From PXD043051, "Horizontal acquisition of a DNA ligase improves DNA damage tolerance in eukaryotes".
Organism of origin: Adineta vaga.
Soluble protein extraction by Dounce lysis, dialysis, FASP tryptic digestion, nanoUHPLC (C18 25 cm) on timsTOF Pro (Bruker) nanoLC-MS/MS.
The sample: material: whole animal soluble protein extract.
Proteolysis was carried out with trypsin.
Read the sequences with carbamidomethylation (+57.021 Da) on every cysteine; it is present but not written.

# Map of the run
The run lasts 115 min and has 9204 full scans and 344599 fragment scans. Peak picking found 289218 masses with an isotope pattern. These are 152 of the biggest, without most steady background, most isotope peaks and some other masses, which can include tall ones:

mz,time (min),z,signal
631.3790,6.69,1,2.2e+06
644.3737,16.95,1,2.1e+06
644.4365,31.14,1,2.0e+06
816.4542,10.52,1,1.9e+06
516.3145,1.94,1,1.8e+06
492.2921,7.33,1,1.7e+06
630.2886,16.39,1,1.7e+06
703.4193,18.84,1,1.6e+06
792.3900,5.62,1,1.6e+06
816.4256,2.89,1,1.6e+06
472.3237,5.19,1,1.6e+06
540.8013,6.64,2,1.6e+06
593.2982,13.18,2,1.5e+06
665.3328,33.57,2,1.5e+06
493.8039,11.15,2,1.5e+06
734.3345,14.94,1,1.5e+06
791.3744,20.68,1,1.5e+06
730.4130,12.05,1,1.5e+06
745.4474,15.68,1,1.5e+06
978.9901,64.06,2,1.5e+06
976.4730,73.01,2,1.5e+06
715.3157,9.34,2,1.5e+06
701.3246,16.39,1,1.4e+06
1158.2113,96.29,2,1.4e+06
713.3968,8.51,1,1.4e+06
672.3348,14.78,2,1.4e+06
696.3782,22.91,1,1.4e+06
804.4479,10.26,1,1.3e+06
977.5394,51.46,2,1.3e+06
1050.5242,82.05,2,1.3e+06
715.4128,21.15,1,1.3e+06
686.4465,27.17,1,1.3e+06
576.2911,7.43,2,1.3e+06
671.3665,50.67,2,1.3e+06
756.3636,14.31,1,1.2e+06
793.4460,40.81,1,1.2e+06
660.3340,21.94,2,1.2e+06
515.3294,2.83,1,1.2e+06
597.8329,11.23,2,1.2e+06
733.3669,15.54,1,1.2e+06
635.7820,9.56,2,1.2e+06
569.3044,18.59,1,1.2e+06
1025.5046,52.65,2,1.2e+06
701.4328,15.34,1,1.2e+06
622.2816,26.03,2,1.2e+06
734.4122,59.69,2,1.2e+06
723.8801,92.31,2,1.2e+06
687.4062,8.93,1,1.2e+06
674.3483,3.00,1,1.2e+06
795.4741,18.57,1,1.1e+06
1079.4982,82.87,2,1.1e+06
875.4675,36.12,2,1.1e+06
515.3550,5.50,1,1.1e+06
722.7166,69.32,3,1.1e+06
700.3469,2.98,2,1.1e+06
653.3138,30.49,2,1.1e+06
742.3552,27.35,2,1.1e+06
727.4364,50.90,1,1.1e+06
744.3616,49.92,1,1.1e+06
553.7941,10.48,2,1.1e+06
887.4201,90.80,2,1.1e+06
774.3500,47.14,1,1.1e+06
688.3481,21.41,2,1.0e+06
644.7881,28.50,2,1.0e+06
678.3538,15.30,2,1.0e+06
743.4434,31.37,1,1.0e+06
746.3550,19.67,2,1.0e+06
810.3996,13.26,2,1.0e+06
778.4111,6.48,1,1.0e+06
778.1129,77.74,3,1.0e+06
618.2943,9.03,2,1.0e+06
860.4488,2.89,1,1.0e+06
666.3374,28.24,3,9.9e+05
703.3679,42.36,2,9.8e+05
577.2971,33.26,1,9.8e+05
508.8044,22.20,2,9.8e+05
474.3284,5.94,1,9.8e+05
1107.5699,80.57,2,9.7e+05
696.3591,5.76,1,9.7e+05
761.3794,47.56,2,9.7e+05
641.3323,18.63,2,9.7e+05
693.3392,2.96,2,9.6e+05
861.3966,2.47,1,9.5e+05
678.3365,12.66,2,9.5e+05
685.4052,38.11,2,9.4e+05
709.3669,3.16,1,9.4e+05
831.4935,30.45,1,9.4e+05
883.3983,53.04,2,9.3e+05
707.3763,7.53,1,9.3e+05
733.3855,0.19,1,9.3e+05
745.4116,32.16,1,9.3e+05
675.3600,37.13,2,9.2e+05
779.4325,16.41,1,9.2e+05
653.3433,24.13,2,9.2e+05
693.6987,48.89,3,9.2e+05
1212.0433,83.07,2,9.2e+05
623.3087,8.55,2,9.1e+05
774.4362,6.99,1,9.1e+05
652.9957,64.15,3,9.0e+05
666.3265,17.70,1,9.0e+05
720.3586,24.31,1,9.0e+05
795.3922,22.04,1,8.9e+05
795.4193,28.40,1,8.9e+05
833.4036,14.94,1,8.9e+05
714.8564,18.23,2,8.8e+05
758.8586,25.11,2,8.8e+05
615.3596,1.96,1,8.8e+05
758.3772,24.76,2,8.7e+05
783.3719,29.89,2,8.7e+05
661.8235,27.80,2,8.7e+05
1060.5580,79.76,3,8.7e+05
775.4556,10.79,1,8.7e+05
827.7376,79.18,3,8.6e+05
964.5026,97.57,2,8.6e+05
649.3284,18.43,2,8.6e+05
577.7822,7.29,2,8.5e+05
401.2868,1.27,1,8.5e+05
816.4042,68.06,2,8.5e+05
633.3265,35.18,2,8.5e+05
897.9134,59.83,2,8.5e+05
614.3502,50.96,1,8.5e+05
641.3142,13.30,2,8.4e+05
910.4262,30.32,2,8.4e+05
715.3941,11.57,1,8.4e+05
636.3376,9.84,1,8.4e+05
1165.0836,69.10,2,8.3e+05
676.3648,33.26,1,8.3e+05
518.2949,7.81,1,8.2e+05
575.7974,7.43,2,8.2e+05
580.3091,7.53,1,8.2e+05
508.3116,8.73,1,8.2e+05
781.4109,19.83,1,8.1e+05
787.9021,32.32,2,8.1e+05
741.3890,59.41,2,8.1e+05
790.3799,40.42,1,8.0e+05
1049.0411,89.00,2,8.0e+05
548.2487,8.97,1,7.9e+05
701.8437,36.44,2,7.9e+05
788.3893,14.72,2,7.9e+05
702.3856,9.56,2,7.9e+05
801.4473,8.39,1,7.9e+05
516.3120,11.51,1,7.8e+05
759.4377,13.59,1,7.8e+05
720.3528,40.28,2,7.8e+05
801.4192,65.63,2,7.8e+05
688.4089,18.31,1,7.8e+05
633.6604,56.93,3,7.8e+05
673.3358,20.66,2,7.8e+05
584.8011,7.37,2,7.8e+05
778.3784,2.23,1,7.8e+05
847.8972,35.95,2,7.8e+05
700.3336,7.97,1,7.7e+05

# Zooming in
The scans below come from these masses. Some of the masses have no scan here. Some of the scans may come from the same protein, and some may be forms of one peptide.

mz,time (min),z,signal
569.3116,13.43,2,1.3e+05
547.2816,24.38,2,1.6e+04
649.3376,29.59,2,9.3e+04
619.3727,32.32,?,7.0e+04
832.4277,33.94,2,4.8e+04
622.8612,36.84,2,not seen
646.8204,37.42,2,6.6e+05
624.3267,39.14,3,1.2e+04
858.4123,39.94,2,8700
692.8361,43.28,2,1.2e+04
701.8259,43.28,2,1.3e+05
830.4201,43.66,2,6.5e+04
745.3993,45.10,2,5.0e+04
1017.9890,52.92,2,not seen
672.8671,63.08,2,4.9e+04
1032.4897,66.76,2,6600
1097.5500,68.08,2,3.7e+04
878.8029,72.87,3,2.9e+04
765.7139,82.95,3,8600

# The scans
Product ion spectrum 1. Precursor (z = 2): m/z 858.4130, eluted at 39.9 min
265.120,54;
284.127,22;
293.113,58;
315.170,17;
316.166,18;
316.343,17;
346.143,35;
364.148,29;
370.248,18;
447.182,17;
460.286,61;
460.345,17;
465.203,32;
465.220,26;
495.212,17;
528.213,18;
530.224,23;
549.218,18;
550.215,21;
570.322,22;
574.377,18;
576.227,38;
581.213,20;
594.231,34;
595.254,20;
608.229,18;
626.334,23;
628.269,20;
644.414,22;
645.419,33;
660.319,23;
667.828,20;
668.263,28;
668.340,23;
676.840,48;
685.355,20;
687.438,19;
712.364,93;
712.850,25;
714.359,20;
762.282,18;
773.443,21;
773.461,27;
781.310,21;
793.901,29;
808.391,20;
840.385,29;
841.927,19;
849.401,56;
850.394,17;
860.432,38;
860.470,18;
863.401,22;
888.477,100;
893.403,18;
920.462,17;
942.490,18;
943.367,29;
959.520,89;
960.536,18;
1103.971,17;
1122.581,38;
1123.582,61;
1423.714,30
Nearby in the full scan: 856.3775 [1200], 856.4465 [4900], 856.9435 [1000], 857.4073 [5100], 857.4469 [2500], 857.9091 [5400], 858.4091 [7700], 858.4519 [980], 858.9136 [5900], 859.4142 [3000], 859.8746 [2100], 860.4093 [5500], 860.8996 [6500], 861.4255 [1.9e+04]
Possible identities:
#1 EYATEYADEALKQGK, 99%
Peak annotations:
a2: 265.120
b2: 293.113
y3-NH3: 315.170
b3-H2O: 346.143
b3: 364.148
internal LKQ: 370.248
b4-H2O: 447.182
y4: 460.286
b4: 465.203
b5-H2O: 576.227
b5: 594.231
y6: 644.414
y12-H2O(2+): 667.828
y12(2+): 676.840
y13(2+): 712.364
y7: 773.443
y14(2+): 793.901
precursor-H2O(2+): 849.401
y8: 888.477
y9-NH3: 942.490
b8: 943.367
y9: 959.520
y10: 1122.581
y13: 1423.714

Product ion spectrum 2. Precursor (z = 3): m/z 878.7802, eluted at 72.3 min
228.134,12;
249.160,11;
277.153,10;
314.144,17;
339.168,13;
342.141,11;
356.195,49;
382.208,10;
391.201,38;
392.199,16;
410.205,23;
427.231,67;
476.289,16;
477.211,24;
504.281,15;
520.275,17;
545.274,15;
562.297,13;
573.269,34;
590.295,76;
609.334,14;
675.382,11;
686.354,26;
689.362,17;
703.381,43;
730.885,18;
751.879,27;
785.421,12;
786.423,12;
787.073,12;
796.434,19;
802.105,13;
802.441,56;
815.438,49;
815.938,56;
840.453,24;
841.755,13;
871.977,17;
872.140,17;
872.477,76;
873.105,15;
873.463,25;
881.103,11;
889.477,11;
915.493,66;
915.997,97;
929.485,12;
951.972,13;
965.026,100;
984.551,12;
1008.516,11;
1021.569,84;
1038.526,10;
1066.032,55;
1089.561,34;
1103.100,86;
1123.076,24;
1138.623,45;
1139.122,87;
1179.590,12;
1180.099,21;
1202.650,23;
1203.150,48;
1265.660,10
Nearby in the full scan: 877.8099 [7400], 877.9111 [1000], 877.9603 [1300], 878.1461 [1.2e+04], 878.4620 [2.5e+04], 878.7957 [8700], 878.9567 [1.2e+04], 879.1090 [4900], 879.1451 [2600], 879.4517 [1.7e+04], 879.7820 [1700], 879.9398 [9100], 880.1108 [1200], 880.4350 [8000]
Possible identities:
#1 LYNIGSEELIPLSSHTDEVQYVK, 60%
Peak annotations:
a2: 249.160
b2: 277.153
b3: 391.201
a4: 476.289
b4: 504.281
y4-NH3: 520.275
y13(2+): 751.879
precursor-NH3(3+): 873.105
y16(2+): 929.485
y19(2+): 1066.032
y21(2+): 1179.590
y21(2+) 13C: 1180.099

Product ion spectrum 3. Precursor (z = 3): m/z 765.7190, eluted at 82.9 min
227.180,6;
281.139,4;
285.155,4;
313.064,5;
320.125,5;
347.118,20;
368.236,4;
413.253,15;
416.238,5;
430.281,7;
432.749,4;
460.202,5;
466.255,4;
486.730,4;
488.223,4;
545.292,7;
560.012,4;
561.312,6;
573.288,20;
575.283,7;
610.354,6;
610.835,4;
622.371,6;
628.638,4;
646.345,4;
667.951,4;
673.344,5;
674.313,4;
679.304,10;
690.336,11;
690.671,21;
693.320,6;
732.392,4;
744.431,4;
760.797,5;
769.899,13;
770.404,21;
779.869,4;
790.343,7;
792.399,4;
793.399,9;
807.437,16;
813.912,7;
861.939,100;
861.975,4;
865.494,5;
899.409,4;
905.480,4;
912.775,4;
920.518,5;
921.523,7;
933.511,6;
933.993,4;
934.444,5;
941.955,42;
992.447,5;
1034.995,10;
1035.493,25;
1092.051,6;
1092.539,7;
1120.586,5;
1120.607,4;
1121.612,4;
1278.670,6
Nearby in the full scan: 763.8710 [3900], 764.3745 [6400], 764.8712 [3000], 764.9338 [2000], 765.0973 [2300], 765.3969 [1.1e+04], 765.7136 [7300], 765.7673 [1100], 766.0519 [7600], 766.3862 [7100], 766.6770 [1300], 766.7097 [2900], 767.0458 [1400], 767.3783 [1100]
Possible identities:
#1 ILWCPSPYASAELFEDLKR, 90%
Peak annotations:
b3: 413.253
internal LWC: 460.202
a4: 545.292
b4: 573.288
y17(3+): 690.336
y17(3+) 13C: 690.671
y13(2+): 769.899
y13(2+) 13C: 770.404
y6: 807.437
y15(2+): 861.939
y7: 920.518
y16(2+): 941.955
y17(2+): 1034.995
y9: 1120.607
y9 13C: 1121.612
y11: 1278.670

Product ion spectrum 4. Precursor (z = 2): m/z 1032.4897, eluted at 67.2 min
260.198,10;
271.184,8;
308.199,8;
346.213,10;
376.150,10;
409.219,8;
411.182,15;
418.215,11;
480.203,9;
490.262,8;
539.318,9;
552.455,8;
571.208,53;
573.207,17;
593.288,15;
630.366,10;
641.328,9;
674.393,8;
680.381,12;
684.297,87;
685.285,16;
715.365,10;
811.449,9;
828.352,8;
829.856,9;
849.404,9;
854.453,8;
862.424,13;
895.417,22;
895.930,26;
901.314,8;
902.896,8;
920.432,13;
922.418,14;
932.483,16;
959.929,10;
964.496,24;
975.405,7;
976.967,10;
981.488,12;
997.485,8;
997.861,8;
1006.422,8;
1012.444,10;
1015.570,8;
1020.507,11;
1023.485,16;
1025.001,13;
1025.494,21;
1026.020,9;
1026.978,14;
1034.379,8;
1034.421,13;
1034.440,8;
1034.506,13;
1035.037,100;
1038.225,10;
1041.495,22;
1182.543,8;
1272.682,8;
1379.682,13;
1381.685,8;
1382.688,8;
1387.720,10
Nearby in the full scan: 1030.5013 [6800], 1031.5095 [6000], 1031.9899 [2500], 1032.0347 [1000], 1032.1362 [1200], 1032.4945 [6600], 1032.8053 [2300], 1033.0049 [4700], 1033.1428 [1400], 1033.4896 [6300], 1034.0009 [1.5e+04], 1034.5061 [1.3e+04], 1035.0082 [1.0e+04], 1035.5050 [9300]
Possible identities: no reliable match

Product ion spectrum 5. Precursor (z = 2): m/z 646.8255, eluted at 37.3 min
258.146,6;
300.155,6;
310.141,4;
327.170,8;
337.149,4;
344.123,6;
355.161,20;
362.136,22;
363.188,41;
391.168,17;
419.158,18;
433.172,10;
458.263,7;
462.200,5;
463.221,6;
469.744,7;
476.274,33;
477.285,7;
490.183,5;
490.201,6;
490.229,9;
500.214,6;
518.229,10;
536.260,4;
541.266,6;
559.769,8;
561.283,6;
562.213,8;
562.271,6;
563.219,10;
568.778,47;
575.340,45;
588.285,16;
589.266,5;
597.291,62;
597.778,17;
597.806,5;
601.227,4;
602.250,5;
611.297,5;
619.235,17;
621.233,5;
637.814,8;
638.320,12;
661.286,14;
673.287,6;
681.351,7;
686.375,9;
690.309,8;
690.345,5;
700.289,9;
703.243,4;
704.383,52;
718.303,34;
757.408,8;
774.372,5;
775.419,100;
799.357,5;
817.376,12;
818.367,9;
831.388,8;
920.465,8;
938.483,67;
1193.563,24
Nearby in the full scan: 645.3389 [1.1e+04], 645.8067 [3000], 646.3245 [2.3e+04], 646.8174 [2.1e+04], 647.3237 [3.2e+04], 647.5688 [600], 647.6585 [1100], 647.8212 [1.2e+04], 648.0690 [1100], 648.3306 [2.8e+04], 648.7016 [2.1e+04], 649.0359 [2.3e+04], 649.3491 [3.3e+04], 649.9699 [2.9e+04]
Possible identities:
#1 VGS[Dehydrated]EYAEVLSEK, 55%
#2 VGSE[Dehydrated]YAEVLSEK, 35%
The peaks do not settle the modification site.
Peak annotations for the leading candidate:
y2-H2O: 258.146
internal AEV: 300.155
b4-H2O: 337.149
internal S[Dehydrated]EY-H2O: 344.123
b4: 355.161
internal S[Dehydrated]EY: 362.136
y3: 363.188
internal GS[Dehydrated]EY: 419.158
internal S[Dehydrated]EYA: 433.172
y4-H2O: 458.263
internal YAEV: 463.221
y8(2+): 469.744
y4: 476.274
a5: 490.229
b5-H2O: 500.214
b5: 518.229
y10-H2O(2+): 559.769
y10(2+): 568.778
y5: 575.340
y11-H2O(2+): 588.285
b6: 589.266
y11(2+): 597.291
precursor-H2O(2+): 637.814
precursor-H2O(2+) 13C: 638.320
y6-H2O: 686.375
a7: 690.309
b7-H2O: 700.289
y6: 704.383
b7: 718.303
y7-H2O: 757.408
y7: 775.419
b8-H2O: 799.357
b8: 817.376
y8-H2O: 920.465
y8: 938.483
y11: 1193.563

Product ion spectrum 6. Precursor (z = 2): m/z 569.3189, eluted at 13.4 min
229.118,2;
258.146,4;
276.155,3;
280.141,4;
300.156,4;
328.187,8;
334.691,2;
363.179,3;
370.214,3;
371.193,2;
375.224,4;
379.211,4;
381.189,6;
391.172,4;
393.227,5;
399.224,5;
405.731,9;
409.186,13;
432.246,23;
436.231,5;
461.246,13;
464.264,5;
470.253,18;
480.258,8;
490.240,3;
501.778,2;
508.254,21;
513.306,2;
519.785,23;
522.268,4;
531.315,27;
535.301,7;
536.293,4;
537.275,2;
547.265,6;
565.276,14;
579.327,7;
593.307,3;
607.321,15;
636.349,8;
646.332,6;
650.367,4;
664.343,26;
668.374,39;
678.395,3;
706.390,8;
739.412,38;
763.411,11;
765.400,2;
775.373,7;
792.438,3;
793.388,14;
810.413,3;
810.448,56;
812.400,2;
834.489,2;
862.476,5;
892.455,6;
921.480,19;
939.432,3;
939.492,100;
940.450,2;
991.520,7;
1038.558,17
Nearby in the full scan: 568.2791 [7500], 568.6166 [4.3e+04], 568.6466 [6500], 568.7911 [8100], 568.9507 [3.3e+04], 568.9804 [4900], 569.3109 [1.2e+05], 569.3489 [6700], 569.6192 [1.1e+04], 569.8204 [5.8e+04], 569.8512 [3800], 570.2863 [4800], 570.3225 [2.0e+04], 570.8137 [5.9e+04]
Possible identities:
#1 VVEAAHVGVEK, 99%
Peak annotations:
internal VE: 229.118
y2-H2O: 258.146
y2: 276.155
internal AAH: 280.141
internal VEA: 300.156
b3: 328.187
y6(2+): 334.691
y7(2+): 370.214
internal VEAA: 371.193
y3: 375.224
internal AAHV: 379.211
internal HVGV: 393.227
b4: 399.224
y8(2+): 405.731
internal EAAH: 409.186
y4: 432.246
y9-H2O(2+): 461.246
y5-H2O: 513.306
y10(2+): 519.785
y5: 531.315
a6: 579.327
b6: 607.321
y6-H2O: 650.367
y6: 668.374
a7: 678.395
b7: 706.390
y7: 739.412
b8: 763.411
y8-H2O: 792.438
y8: 810.448
a9: 834.489
b9: 862.476
y9-H2O: 921.480
y9: 939.492
b10: 991.520
y10: 1038.558

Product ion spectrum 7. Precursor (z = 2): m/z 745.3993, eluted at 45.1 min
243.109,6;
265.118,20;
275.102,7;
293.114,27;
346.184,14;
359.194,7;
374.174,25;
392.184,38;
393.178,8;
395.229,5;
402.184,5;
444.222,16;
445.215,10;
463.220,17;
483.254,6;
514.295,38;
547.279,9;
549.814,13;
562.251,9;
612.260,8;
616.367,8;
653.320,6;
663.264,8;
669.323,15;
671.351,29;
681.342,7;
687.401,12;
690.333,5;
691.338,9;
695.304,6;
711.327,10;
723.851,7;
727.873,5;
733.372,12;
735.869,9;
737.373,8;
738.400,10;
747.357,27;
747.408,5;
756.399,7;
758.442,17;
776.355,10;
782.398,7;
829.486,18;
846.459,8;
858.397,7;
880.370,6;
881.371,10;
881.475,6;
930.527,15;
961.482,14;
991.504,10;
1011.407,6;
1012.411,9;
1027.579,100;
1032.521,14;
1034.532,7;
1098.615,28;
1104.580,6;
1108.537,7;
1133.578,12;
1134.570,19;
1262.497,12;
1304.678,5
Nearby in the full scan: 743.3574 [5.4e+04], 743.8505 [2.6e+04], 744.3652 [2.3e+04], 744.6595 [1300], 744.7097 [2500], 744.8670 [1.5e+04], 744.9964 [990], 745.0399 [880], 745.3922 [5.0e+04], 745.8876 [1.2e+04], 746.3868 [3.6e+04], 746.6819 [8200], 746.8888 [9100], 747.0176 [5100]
Possible identities:
#1 EYVAPTAAAGAEIVK, 99%
Peak annotations:
a2: 265.118
b2-H2O: 275.102
b2: 293.114
b3-H2O: 374.174
b3: 392.184
b4-H2O: 445.215
b4: 463.220
y11(2+): 514.295
y12(2+): 549.814
y6: 616.367
y7: 687.401
y8: 758.442
y9: 829.486
y10: 930.527
y11: 1027.579
y12: 1098.615

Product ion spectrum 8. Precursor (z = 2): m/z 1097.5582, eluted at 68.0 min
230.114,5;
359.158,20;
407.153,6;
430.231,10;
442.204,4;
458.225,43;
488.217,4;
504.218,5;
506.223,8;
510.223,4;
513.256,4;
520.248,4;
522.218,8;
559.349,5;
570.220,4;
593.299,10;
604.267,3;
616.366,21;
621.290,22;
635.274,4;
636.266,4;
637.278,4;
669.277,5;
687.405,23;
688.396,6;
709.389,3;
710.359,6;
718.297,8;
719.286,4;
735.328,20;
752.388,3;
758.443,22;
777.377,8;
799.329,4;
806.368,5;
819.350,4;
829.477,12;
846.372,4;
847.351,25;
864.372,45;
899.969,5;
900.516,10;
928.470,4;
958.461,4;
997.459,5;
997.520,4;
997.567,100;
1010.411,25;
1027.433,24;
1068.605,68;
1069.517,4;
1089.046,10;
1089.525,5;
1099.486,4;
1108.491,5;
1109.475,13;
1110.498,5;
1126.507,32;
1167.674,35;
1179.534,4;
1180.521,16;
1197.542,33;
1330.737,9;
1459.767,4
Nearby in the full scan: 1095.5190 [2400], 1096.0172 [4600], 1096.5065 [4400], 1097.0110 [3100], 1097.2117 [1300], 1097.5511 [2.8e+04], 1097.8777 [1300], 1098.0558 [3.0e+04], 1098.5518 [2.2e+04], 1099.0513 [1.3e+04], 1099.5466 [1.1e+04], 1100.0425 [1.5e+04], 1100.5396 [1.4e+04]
Possible identities:
#1 TQEVYNEYVAPAAAAGAEIVK, 99%
Peak annotations:
b2: 230.114
b3: 359.158
internal YNE: 407.153
a4: 430.231
b4: 458.225
internal EVYN: 506.223
y5: 559.349
internal YNEY: 570.220
b5-NH3: 604.267
y6: 616.366
b5: 621.290
y7: 687.405
b6-NH3: 718.297
b6: 735.328
y8: 758.443
y9: 829.477
b7-H2O: 846.372
b7-NH3: 847.351
b7: 864.372
y10: 900.516
y11: 997.567
b8-NH3: 1010.411
b8: 1027.433
y12: 1068.605
precursor-NH3(2+): 1089.046
b9-H2O: 1108.491
b9-NH3: 1109.475
b9: 1126.507
y13: 1167.674
b10-H2O: 1179.534
b10-NH3: 1180.521
b10: 1197.542
y14: 1330.737
y15: 1459.767

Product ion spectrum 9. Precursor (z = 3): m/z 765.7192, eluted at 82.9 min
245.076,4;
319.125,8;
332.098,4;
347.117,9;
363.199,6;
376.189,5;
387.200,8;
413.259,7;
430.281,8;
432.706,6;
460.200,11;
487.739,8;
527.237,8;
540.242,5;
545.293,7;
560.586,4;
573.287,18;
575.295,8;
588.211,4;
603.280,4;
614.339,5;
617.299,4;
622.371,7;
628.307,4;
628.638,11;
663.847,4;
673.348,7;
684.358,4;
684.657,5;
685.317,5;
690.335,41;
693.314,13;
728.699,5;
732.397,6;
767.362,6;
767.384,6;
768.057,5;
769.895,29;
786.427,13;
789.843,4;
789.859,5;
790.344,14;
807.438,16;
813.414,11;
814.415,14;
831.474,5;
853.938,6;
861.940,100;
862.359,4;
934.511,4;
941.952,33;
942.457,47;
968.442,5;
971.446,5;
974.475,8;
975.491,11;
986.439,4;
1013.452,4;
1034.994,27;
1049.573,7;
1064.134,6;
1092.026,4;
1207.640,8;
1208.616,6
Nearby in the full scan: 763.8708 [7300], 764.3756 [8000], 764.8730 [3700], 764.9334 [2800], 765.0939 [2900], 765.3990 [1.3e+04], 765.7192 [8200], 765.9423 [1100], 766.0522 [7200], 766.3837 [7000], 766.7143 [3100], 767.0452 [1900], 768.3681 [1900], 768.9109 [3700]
Same precursor as scan 3 and at about the same time. The peaks in common include that scan's b3, b4, y6, y13(2+), y15(2+), y16(2+), y17(2+) and y17(3+).
Possible identities:
#1 ILWCPSPYASAELFEDLKR, 90%
Peak annotations:
b3: 413.259
internal LWC: 460.200
a4: 545.293
b4: 573.287
internal PSPYAS: 603.280
y16(3+): 628.307
y17(3+): 690.335
y13(2+): 769.895
y6: 807.438
y14(2+): 813.414
y15(2+): 861.940
y16(2+): 941.952
y16(2+) 13C: 942.457
y17(2+): 1034.994
y8: 1049.573
y10: 1207.640

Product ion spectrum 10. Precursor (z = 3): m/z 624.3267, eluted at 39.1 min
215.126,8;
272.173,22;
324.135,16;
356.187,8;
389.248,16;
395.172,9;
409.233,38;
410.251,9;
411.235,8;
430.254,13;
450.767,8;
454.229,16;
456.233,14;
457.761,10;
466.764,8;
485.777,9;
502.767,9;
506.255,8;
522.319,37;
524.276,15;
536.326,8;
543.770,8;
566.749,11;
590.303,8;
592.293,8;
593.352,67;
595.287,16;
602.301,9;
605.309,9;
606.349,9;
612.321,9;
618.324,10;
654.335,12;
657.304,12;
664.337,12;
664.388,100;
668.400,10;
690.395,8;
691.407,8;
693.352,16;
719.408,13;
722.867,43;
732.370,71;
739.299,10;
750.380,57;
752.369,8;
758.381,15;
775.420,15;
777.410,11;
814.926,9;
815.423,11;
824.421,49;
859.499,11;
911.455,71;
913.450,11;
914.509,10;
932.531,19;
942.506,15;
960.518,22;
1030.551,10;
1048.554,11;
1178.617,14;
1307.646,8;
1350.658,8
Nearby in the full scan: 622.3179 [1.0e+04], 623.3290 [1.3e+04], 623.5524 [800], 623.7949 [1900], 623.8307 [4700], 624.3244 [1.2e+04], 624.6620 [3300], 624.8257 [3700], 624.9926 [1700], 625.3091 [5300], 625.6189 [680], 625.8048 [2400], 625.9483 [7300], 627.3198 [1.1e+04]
Possible identities:
#1 ELLAHEGPISCAAIHPR, 70%
#2 EILAHEGPISCAAIHPR, 30%
I/L variants: identical fragment masses.
Peak annotations for the leading candidate:
y2: 272.173
y3: 409.233
y8(2+): 456.233
y4: 522.319
b10(2+): 524.276
y5: 593.352
b11-H2O(2+): 595.287
precursor-H2O(3+): 618.324
y12(2+): 654.335
y6: 664.388
b6: 693.352
y13(2+): 722.867
b7-H2O: 732.370
b7: 750.380
y14(2+): 758.381
y15(2+): 814.926
y15(2+) 13C: 815.423
y7: 824.421
y8: 911.455
b9-H2O: 942.506
b9: 960.518
y11: 1178.617
y12: 1307.646

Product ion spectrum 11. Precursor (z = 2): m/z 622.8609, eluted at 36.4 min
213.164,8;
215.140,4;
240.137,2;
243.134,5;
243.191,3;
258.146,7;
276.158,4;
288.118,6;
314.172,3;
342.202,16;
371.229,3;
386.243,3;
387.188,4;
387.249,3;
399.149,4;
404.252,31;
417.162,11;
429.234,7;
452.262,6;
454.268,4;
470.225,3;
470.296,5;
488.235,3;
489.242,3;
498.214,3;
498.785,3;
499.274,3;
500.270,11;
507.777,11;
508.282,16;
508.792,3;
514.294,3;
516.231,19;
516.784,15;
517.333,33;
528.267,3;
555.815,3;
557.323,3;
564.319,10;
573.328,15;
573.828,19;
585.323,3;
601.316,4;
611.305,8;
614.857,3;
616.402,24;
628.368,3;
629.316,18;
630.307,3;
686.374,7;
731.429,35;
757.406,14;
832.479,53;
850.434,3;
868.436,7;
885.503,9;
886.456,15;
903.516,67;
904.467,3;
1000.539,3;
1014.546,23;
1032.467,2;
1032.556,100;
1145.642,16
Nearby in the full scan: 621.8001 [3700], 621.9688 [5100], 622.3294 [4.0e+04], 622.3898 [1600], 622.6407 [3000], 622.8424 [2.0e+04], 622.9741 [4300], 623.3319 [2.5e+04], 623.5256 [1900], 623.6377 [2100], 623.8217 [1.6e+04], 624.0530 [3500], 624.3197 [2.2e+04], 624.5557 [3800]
Possible identities:
#1 VLEATDVIKEK, 99%
Peak annotations:
internal LE-CO: 215.140
internal LE: 243.134
y2-H2O: 258.146
y2: 276.158
internal ATD: 288.118
internal LEA: 314.172
b3: 342.202
internal IKE: 371.229
y3-H2O: 386.243
internal ATDV: 387.188
y3: 404.252
internal EATD: 417.162
internal TDVI: 429.234
y8(2+): 452.262
internal VIKE: 470.296
y9-H2O(2+): 507.777
b5: 514.294
y9(2+): 516.784
y4: 517.333
y10-H2O(2+): 564.319
y10(2+): 573.328
y10(2+) 13C: 573.828
a6: 601.316
b6-H2O: 611.305
y5: 616.402
b6: 629.316
y6: 731.429
y7: 832.479
y8-H2O: 885.503
y8: 903.516
y9-H2O: 1014.546
y9: 1032.556
y10: 1145.642

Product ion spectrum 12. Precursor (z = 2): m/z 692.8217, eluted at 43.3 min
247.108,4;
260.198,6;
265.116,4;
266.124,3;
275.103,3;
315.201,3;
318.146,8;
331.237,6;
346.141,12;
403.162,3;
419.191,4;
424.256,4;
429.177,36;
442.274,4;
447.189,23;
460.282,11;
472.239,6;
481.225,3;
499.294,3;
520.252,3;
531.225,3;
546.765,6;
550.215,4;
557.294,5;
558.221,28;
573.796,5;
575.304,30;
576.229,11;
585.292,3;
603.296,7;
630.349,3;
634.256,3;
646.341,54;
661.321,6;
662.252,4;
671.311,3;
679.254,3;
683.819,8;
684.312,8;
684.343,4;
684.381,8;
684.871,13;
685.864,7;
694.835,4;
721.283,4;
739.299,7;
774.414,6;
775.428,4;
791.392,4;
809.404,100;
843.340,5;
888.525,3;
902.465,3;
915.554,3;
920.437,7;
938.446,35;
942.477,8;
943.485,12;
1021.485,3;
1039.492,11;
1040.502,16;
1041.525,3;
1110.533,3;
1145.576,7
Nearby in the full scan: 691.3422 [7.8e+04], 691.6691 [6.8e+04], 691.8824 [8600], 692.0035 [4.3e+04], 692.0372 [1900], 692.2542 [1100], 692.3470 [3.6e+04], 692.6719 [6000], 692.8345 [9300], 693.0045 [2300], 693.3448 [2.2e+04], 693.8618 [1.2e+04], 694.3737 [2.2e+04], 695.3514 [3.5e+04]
Possible identities:
#1 [Glu->pyro-Glu]-EYATEYADEALK, 75%
Peak annotations:
a2: 247.108
y2: 260.198
b2: 275.103
a3: 318.146
y3: 331.237
b3: 346.141
a4: 419.191
b4-H2O: 429.177
b4: 447.189
y4: 460.282
y9(2+): 520.252
y10-H2O(2+): 546.765
y5-H2O: 557.294
b5-H2O: 558.221
y5: 575.304
b5: 576.229
y6: 646.341
precursor-H2O(2+): 683.819
precursor-NH3(2+): 684.312
b6-H2O: 721.283
b6: 739.299
y7-H2O: 791.392
y7: 809.404
y8-H2O: 920.437
y8: 938.446
y9-H2O: 1021.485
y9: 1039.492
y10: 1110.533

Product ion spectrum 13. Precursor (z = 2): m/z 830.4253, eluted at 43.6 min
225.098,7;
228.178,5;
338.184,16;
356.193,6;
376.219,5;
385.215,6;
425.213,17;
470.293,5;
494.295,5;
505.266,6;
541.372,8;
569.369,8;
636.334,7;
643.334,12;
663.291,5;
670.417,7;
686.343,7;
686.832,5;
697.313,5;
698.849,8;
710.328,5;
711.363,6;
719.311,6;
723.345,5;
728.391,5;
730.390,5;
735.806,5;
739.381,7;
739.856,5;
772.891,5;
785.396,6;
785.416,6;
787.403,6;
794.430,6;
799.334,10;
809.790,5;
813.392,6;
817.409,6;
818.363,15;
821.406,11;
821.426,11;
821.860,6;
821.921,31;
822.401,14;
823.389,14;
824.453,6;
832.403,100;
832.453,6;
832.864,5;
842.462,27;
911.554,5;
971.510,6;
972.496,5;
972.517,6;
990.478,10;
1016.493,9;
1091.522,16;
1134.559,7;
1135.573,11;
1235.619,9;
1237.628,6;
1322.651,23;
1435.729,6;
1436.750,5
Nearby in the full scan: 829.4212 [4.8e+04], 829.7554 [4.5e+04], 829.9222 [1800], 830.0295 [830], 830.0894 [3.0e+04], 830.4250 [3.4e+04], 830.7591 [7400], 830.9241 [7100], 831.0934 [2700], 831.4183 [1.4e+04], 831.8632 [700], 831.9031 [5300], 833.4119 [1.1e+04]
Possible identities:
#1 SHLSTYEPQLDELK, 90%
Peak annotations:
b2: 225.098
b3: 338.184
b4: 425.213
y6-NH3: 728.391
b7: 818.363
precursor-H2O(2+): 821.406
y7-H2O: 824.453
y7: 842.462
y8: 971.510
y8 13C: 972.517
y9: 1134.559
y10: 1235.619
y11: 1322.651
y12: 1435.729

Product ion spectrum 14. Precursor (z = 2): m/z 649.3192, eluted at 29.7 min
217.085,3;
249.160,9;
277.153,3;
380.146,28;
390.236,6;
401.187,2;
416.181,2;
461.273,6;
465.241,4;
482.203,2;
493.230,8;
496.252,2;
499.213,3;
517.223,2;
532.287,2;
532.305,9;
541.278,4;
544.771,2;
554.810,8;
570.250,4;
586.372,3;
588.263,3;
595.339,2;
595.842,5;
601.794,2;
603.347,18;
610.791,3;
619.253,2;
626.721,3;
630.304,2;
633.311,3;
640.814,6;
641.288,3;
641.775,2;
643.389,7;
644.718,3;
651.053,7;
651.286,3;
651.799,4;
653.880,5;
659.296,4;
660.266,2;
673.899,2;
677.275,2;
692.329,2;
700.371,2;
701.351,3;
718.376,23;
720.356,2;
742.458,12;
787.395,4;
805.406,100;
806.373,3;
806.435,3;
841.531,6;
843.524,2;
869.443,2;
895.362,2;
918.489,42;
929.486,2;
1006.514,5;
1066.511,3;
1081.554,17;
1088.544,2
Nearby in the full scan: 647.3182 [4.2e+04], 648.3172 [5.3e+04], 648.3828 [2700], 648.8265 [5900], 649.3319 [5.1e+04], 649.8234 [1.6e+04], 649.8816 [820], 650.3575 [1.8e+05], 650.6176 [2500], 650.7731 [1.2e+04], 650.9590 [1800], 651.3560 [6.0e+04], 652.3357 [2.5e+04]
Possible identities:
#1 SEYISDAAATAAK, 99%
Peak annotations:
b2: 217.085
internal YI-CO: 249.160
internal YI: 277.153
b3: 380.146
y4: 390.236
y5: 461.273
b4: 493.230
y6: 532.305
y11(2+): 541.278
y7: 603.347
b6-H2O: 677.275
y8-H2O: 700.371
y8-NH3: 701.351
y8: 718.376
y9-H2O: 787.395
y9: 805.406
y10: 918.489
y11: 1081.554

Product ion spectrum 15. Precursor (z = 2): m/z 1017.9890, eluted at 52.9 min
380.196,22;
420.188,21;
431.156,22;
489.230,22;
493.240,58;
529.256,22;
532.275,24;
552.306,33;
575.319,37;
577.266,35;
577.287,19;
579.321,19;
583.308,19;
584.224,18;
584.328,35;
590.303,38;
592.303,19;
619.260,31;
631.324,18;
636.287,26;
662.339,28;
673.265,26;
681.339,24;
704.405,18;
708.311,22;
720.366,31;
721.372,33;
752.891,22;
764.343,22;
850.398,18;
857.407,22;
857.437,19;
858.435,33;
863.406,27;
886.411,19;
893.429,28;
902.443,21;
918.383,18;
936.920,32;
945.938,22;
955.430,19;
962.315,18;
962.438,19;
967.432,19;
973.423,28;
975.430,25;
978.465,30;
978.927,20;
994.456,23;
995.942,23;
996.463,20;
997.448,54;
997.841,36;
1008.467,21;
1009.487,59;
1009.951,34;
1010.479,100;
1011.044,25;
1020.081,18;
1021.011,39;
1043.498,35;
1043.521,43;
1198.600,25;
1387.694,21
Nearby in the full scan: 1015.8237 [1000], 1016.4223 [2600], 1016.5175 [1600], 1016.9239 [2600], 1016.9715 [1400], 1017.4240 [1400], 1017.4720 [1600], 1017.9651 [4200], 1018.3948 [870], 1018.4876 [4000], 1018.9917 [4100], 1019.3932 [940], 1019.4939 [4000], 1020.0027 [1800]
Possible identities:
#1 TMQQFQVEWHNLSSSGR, 90%
Peak annotations:
y5: 493.240
b5-NH3: 619.260
b5: 636.287
y7: 720.366
b6: 764.343
y8: 857.437
b7: 863.406
y15-NH3(2+): 893.429
b8-NH3: 975.430
y9: 1043.498

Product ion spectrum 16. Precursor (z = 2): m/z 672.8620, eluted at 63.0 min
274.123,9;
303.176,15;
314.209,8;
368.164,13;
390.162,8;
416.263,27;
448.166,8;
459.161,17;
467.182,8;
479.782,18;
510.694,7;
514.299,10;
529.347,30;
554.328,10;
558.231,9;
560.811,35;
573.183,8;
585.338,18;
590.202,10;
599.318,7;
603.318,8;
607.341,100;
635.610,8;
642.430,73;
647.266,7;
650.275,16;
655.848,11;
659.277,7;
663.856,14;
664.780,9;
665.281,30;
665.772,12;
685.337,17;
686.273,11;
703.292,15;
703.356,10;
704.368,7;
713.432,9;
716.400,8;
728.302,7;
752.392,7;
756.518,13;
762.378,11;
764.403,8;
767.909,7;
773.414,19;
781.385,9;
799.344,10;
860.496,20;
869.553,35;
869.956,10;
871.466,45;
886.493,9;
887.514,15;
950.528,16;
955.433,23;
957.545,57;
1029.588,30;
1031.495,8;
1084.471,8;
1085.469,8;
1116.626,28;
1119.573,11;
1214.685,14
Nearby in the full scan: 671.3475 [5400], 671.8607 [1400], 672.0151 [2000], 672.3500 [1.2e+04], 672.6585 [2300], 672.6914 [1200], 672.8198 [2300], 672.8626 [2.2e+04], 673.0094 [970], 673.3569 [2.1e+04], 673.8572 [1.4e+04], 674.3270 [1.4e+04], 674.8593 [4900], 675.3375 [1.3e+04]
Possible identities: unknown

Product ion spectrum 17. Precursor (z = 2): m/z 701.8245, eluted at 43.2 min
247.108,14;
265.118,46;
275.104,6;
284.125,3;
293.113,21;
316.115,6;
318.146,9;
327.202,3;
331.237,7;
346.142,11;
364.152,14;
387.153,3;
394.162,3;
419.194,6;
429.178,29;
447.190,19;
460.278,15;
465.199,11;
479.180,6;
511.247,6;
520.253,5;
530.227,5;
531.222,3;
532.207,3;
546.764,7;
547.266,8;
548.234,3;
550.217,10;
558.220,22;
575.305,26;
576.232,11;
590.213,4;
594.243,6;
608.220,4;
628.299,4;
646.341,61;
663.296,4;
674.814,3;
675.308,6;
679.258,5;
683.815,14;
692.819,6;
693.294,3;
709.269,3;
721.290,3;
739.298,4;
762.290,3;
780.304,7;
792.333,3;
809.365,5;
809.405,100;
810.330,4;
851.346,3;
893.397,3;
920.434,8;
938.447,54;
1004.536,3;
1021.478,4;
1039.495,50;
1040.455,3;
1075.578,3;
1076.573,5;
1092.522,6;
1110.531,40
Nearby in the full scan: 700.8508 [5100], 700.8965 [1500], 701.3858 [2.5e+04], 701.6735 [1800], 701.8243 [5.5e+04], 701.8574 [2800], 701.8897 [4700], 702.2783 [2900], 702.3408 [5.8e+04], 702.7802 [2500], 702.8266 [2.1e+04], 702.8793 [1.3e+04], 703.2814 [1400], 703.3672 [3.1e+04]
Compared with scan 1, the neutral mass is about 313.18 Da lighter. The peaks in common include that scan's b2, b3, b4 and b5. Shifted by that mass, divided by the ion's charge: that scan's y6 to 331.237 (y3 here), y8 to 575.305 (y5 here), y9 to 646.341 (y6 here), y10 to 809.405 (y7 here), y12(2+) to 520.253 (y9(2+) here).
Possible identities:
#1 EYATEYADEALK, 99%
Peak annotations:
a2: 265.118
b2-H2O: 275.104
b2: 293.113
internal ADE: 316.115
y3: 331.237
b3-H2O: 346.142
b3: 364.152
internal ADEA: 387.153
internal TEY: 394.162
b4-H2O: 447.190
y4: 460.278
b4: 465.199
internal EYAD: 479.180
y9-H2O(2+): 511.247
y9(2+): 520.253
y10-H2O(2+): 546.764
y10-H2O(2+) 13C: 547.266
y5: 575.305
b5-H2O: 576.232
b5: 594.243
y11-H2O(2+): 628.299
y6: 646.341
precursor-H2O(2+): 692.819
b6-H2O: 739.298
y7: 809.405
b7-H2O: 810.330
y8-H2O: 920.434
y8: 938.447
y9-H2O: 1021.478
y9: 1039.495
y10-H2O: 1092.522
y10: 1110.531

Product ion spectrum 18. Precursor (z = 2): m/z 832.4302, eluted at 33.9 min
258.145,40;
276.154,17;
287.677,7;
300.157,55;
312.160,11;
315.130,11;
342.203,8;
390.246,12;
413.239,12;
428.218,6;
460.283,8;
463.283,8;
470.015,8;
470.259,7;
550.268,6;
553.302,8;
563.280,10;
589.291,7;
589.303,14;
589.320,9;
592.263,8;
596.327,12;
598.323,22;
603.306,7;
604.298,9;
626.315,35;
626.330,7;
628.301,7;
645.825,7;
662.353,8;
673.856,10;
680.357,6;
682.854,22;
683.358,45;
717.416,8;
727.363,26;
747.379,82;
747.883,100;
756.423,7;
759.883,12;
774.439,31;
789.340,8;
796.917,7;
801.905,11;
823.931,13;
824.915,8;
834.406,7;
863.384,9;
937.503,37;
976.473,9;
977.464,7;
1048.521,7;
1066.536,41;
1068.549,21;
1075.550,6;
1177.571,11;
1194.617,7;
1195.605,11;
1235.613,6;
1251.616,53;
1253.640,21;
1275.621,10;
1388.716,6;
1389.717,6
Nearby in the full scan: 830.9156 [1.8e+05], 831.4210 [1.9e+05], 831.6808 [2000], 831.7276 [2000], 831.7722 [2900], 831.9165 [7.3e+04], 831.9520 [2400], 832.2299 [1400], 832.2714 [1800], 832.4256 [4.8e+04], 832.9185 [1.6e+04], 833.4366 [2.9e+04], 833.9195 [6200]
Possible identities:
#1 AVELGQEYGKEALEK, 99%
Peak annotations:
y2-H2O: 258.145
y2: 276.154
b3: 300.157
internal GQE: 315.130
internal VEL: 342.203
b4: 413.239
y4: 460.283
b5: 470.259
y10-NH3(2+): 589.291
y5: 589.320
b6: 598.323
y11(2+): 626.315
y12-H2O(2+): 673.856
y12(2+): 682.854
y6: 717.416
b7: 727.363
y13(2+): 747.379
y13(2+) 13C: 747.883
y7-H2O: 756.423
y7: 774.439
y14(2+): 796.917
precursor-NH3(2+): 823.931
y8: 937.503
y9-H2O: 1048.521
y9: 1066.536
b10: 1075.550
y10-NH3: 1177.571
y10: 1194.617
y11: 1251.616
b12: 1275.621
b13: 1388.716
b13 13C: 1389.717

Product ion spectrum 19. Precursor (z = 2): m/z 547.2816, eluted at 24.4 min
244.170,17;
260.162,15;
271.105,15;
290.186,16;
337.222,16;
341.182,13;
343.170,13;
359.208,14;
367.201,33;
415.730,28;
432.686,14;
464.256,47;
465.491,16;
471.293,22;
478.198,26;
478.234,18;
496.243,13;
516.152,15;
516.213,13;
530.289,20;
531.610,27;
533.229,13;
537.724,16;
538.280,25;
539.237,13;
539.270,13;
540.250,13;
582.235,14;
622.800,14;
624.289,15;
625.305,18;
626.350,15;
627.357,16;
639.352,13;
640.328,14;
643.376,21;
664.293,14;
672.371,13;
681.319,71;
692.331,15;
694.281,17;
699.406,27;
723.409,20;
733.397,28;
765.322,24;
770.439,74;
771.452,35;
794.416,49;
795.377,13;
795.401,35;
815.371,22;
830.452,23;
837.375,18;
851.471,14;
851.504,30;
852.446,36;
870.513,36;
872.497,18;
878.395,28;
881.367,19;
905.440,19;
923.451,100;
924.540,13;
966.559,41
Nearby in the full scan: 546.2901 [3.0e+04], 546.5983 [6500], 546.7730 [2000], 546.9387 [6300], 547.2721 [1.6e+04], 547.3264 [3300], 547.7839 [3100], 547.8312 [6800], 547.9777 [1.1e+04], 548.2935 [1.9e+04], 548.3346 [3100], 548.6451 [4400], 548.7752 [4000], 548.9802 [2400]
Relative to scan 18, the neutral mass is about 570.30 Da lighter. Moved by the same mass: that scan's y8 to 367.201 (y3 here), y9 to 496.243 (y4 here), y11 to 681.319 (y6 here).
Possible identities:
#1 AVELGQEYGK, 95%
Peak annotations:
y3: 367.201
internal GQEY: 478.198
y4-H2O: 478.234
y4: 496.243
precursor-H2O(2+): 538.280
y5: 624.289
y6-NH3: 664.293
y6: 681.319
y7: 794.416
y8-H2O: 905.440
y8: 923.451

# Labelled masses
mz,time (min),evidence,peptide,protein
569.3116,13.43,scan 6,VVEAAHVGVEK,Uncharacterized protein (A0A814M7Y4)
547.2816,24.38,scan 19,AVELGQEYGK,Uncharacterized protein (A0A814M7Y4)
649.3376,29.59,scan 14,SEYISDAAATAAK,Uncharacterized protein (A0A814M7Y4)
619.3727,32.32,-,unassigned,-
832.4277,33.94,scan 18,AVELGQEYGKEALEK,Uncharacterized protein (A0A814M7Y4)
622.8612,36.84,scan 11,VLEATDVIKEK,Uncharacterized protein (A0A814M7Y4)
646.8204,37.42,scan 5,VGS[Dehydrated]EYAEVLSEK (site uncertain),Uncharacterized protein (A0A814M7Y4)
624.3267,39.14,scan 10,ELLAHEGPISCAAIHPR (I or L uncertain),Sperm-associated antigen 16 protein (A0A814MUB4)
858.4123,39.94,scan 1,EYATEYADEALKQGK,Uncharacterized protein (A0A814M7Y4)
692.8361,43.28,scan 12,[Glu->pyro-Glu]-EYATEYADEALK (uncertain),"Uncharacterized protein (A0A814M7Y4), if the peptide is right"
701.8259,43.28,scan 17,EYATEYADEALK,Uncharacterized protein (A0A814M7Y4)
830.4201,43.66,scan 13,SHLSTYEPQLDELK,Sperm-associated antigen 16 protein (A0A814MUB4)
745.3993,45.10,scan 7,EYVAPTAAAGAEIVK,Uncharacterized protein (A0A814M7Y4)
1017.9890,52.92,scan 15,TMQQFQVEWHNLSSSGR,Sperm-associated antigen 16 protein (A0A814MUB4)
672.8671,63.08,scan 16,unassigned,-
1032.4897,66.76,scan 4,unassigned,-
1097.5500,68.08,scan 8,TQEVYNEYVAPAAAAGAEIVK,a variant or close relative of Uncharacterized protein (A0A814M7Y4)
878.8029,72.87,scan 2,LYNIGSEELIPLSSHTDEVQYVK (uncertain),"Sperm-associated antigen 16 protein (A0A814MUB4), if the peptide is right"
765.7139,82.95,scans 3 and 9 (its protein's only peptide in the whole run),ILWCPSPYASAELFEDLKR,DNA repair endonuclease XPF (A0A815D9Z0) (rests on one peptide)

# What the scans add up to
- Scans 1, 5, 6, 7, 8, 11, 14, 17, 18 and 19: 10 peptides of Uncharacterized protein (XAT740_LOCUS16968, A0A814M7Y4, Adineta ricciae) or of its close relatives. Scan 12 may belong here too.
- Scans 10, 13 and 15: 3 peptides of Sperm-associated antigen 16 protein (EDS130_LOCUS19150, A0A814MUB4, Adineta ricciae). These scans cover residues 126-142, 219-232 and 348-364 of its 632 residues. Scan 2 may belong here too.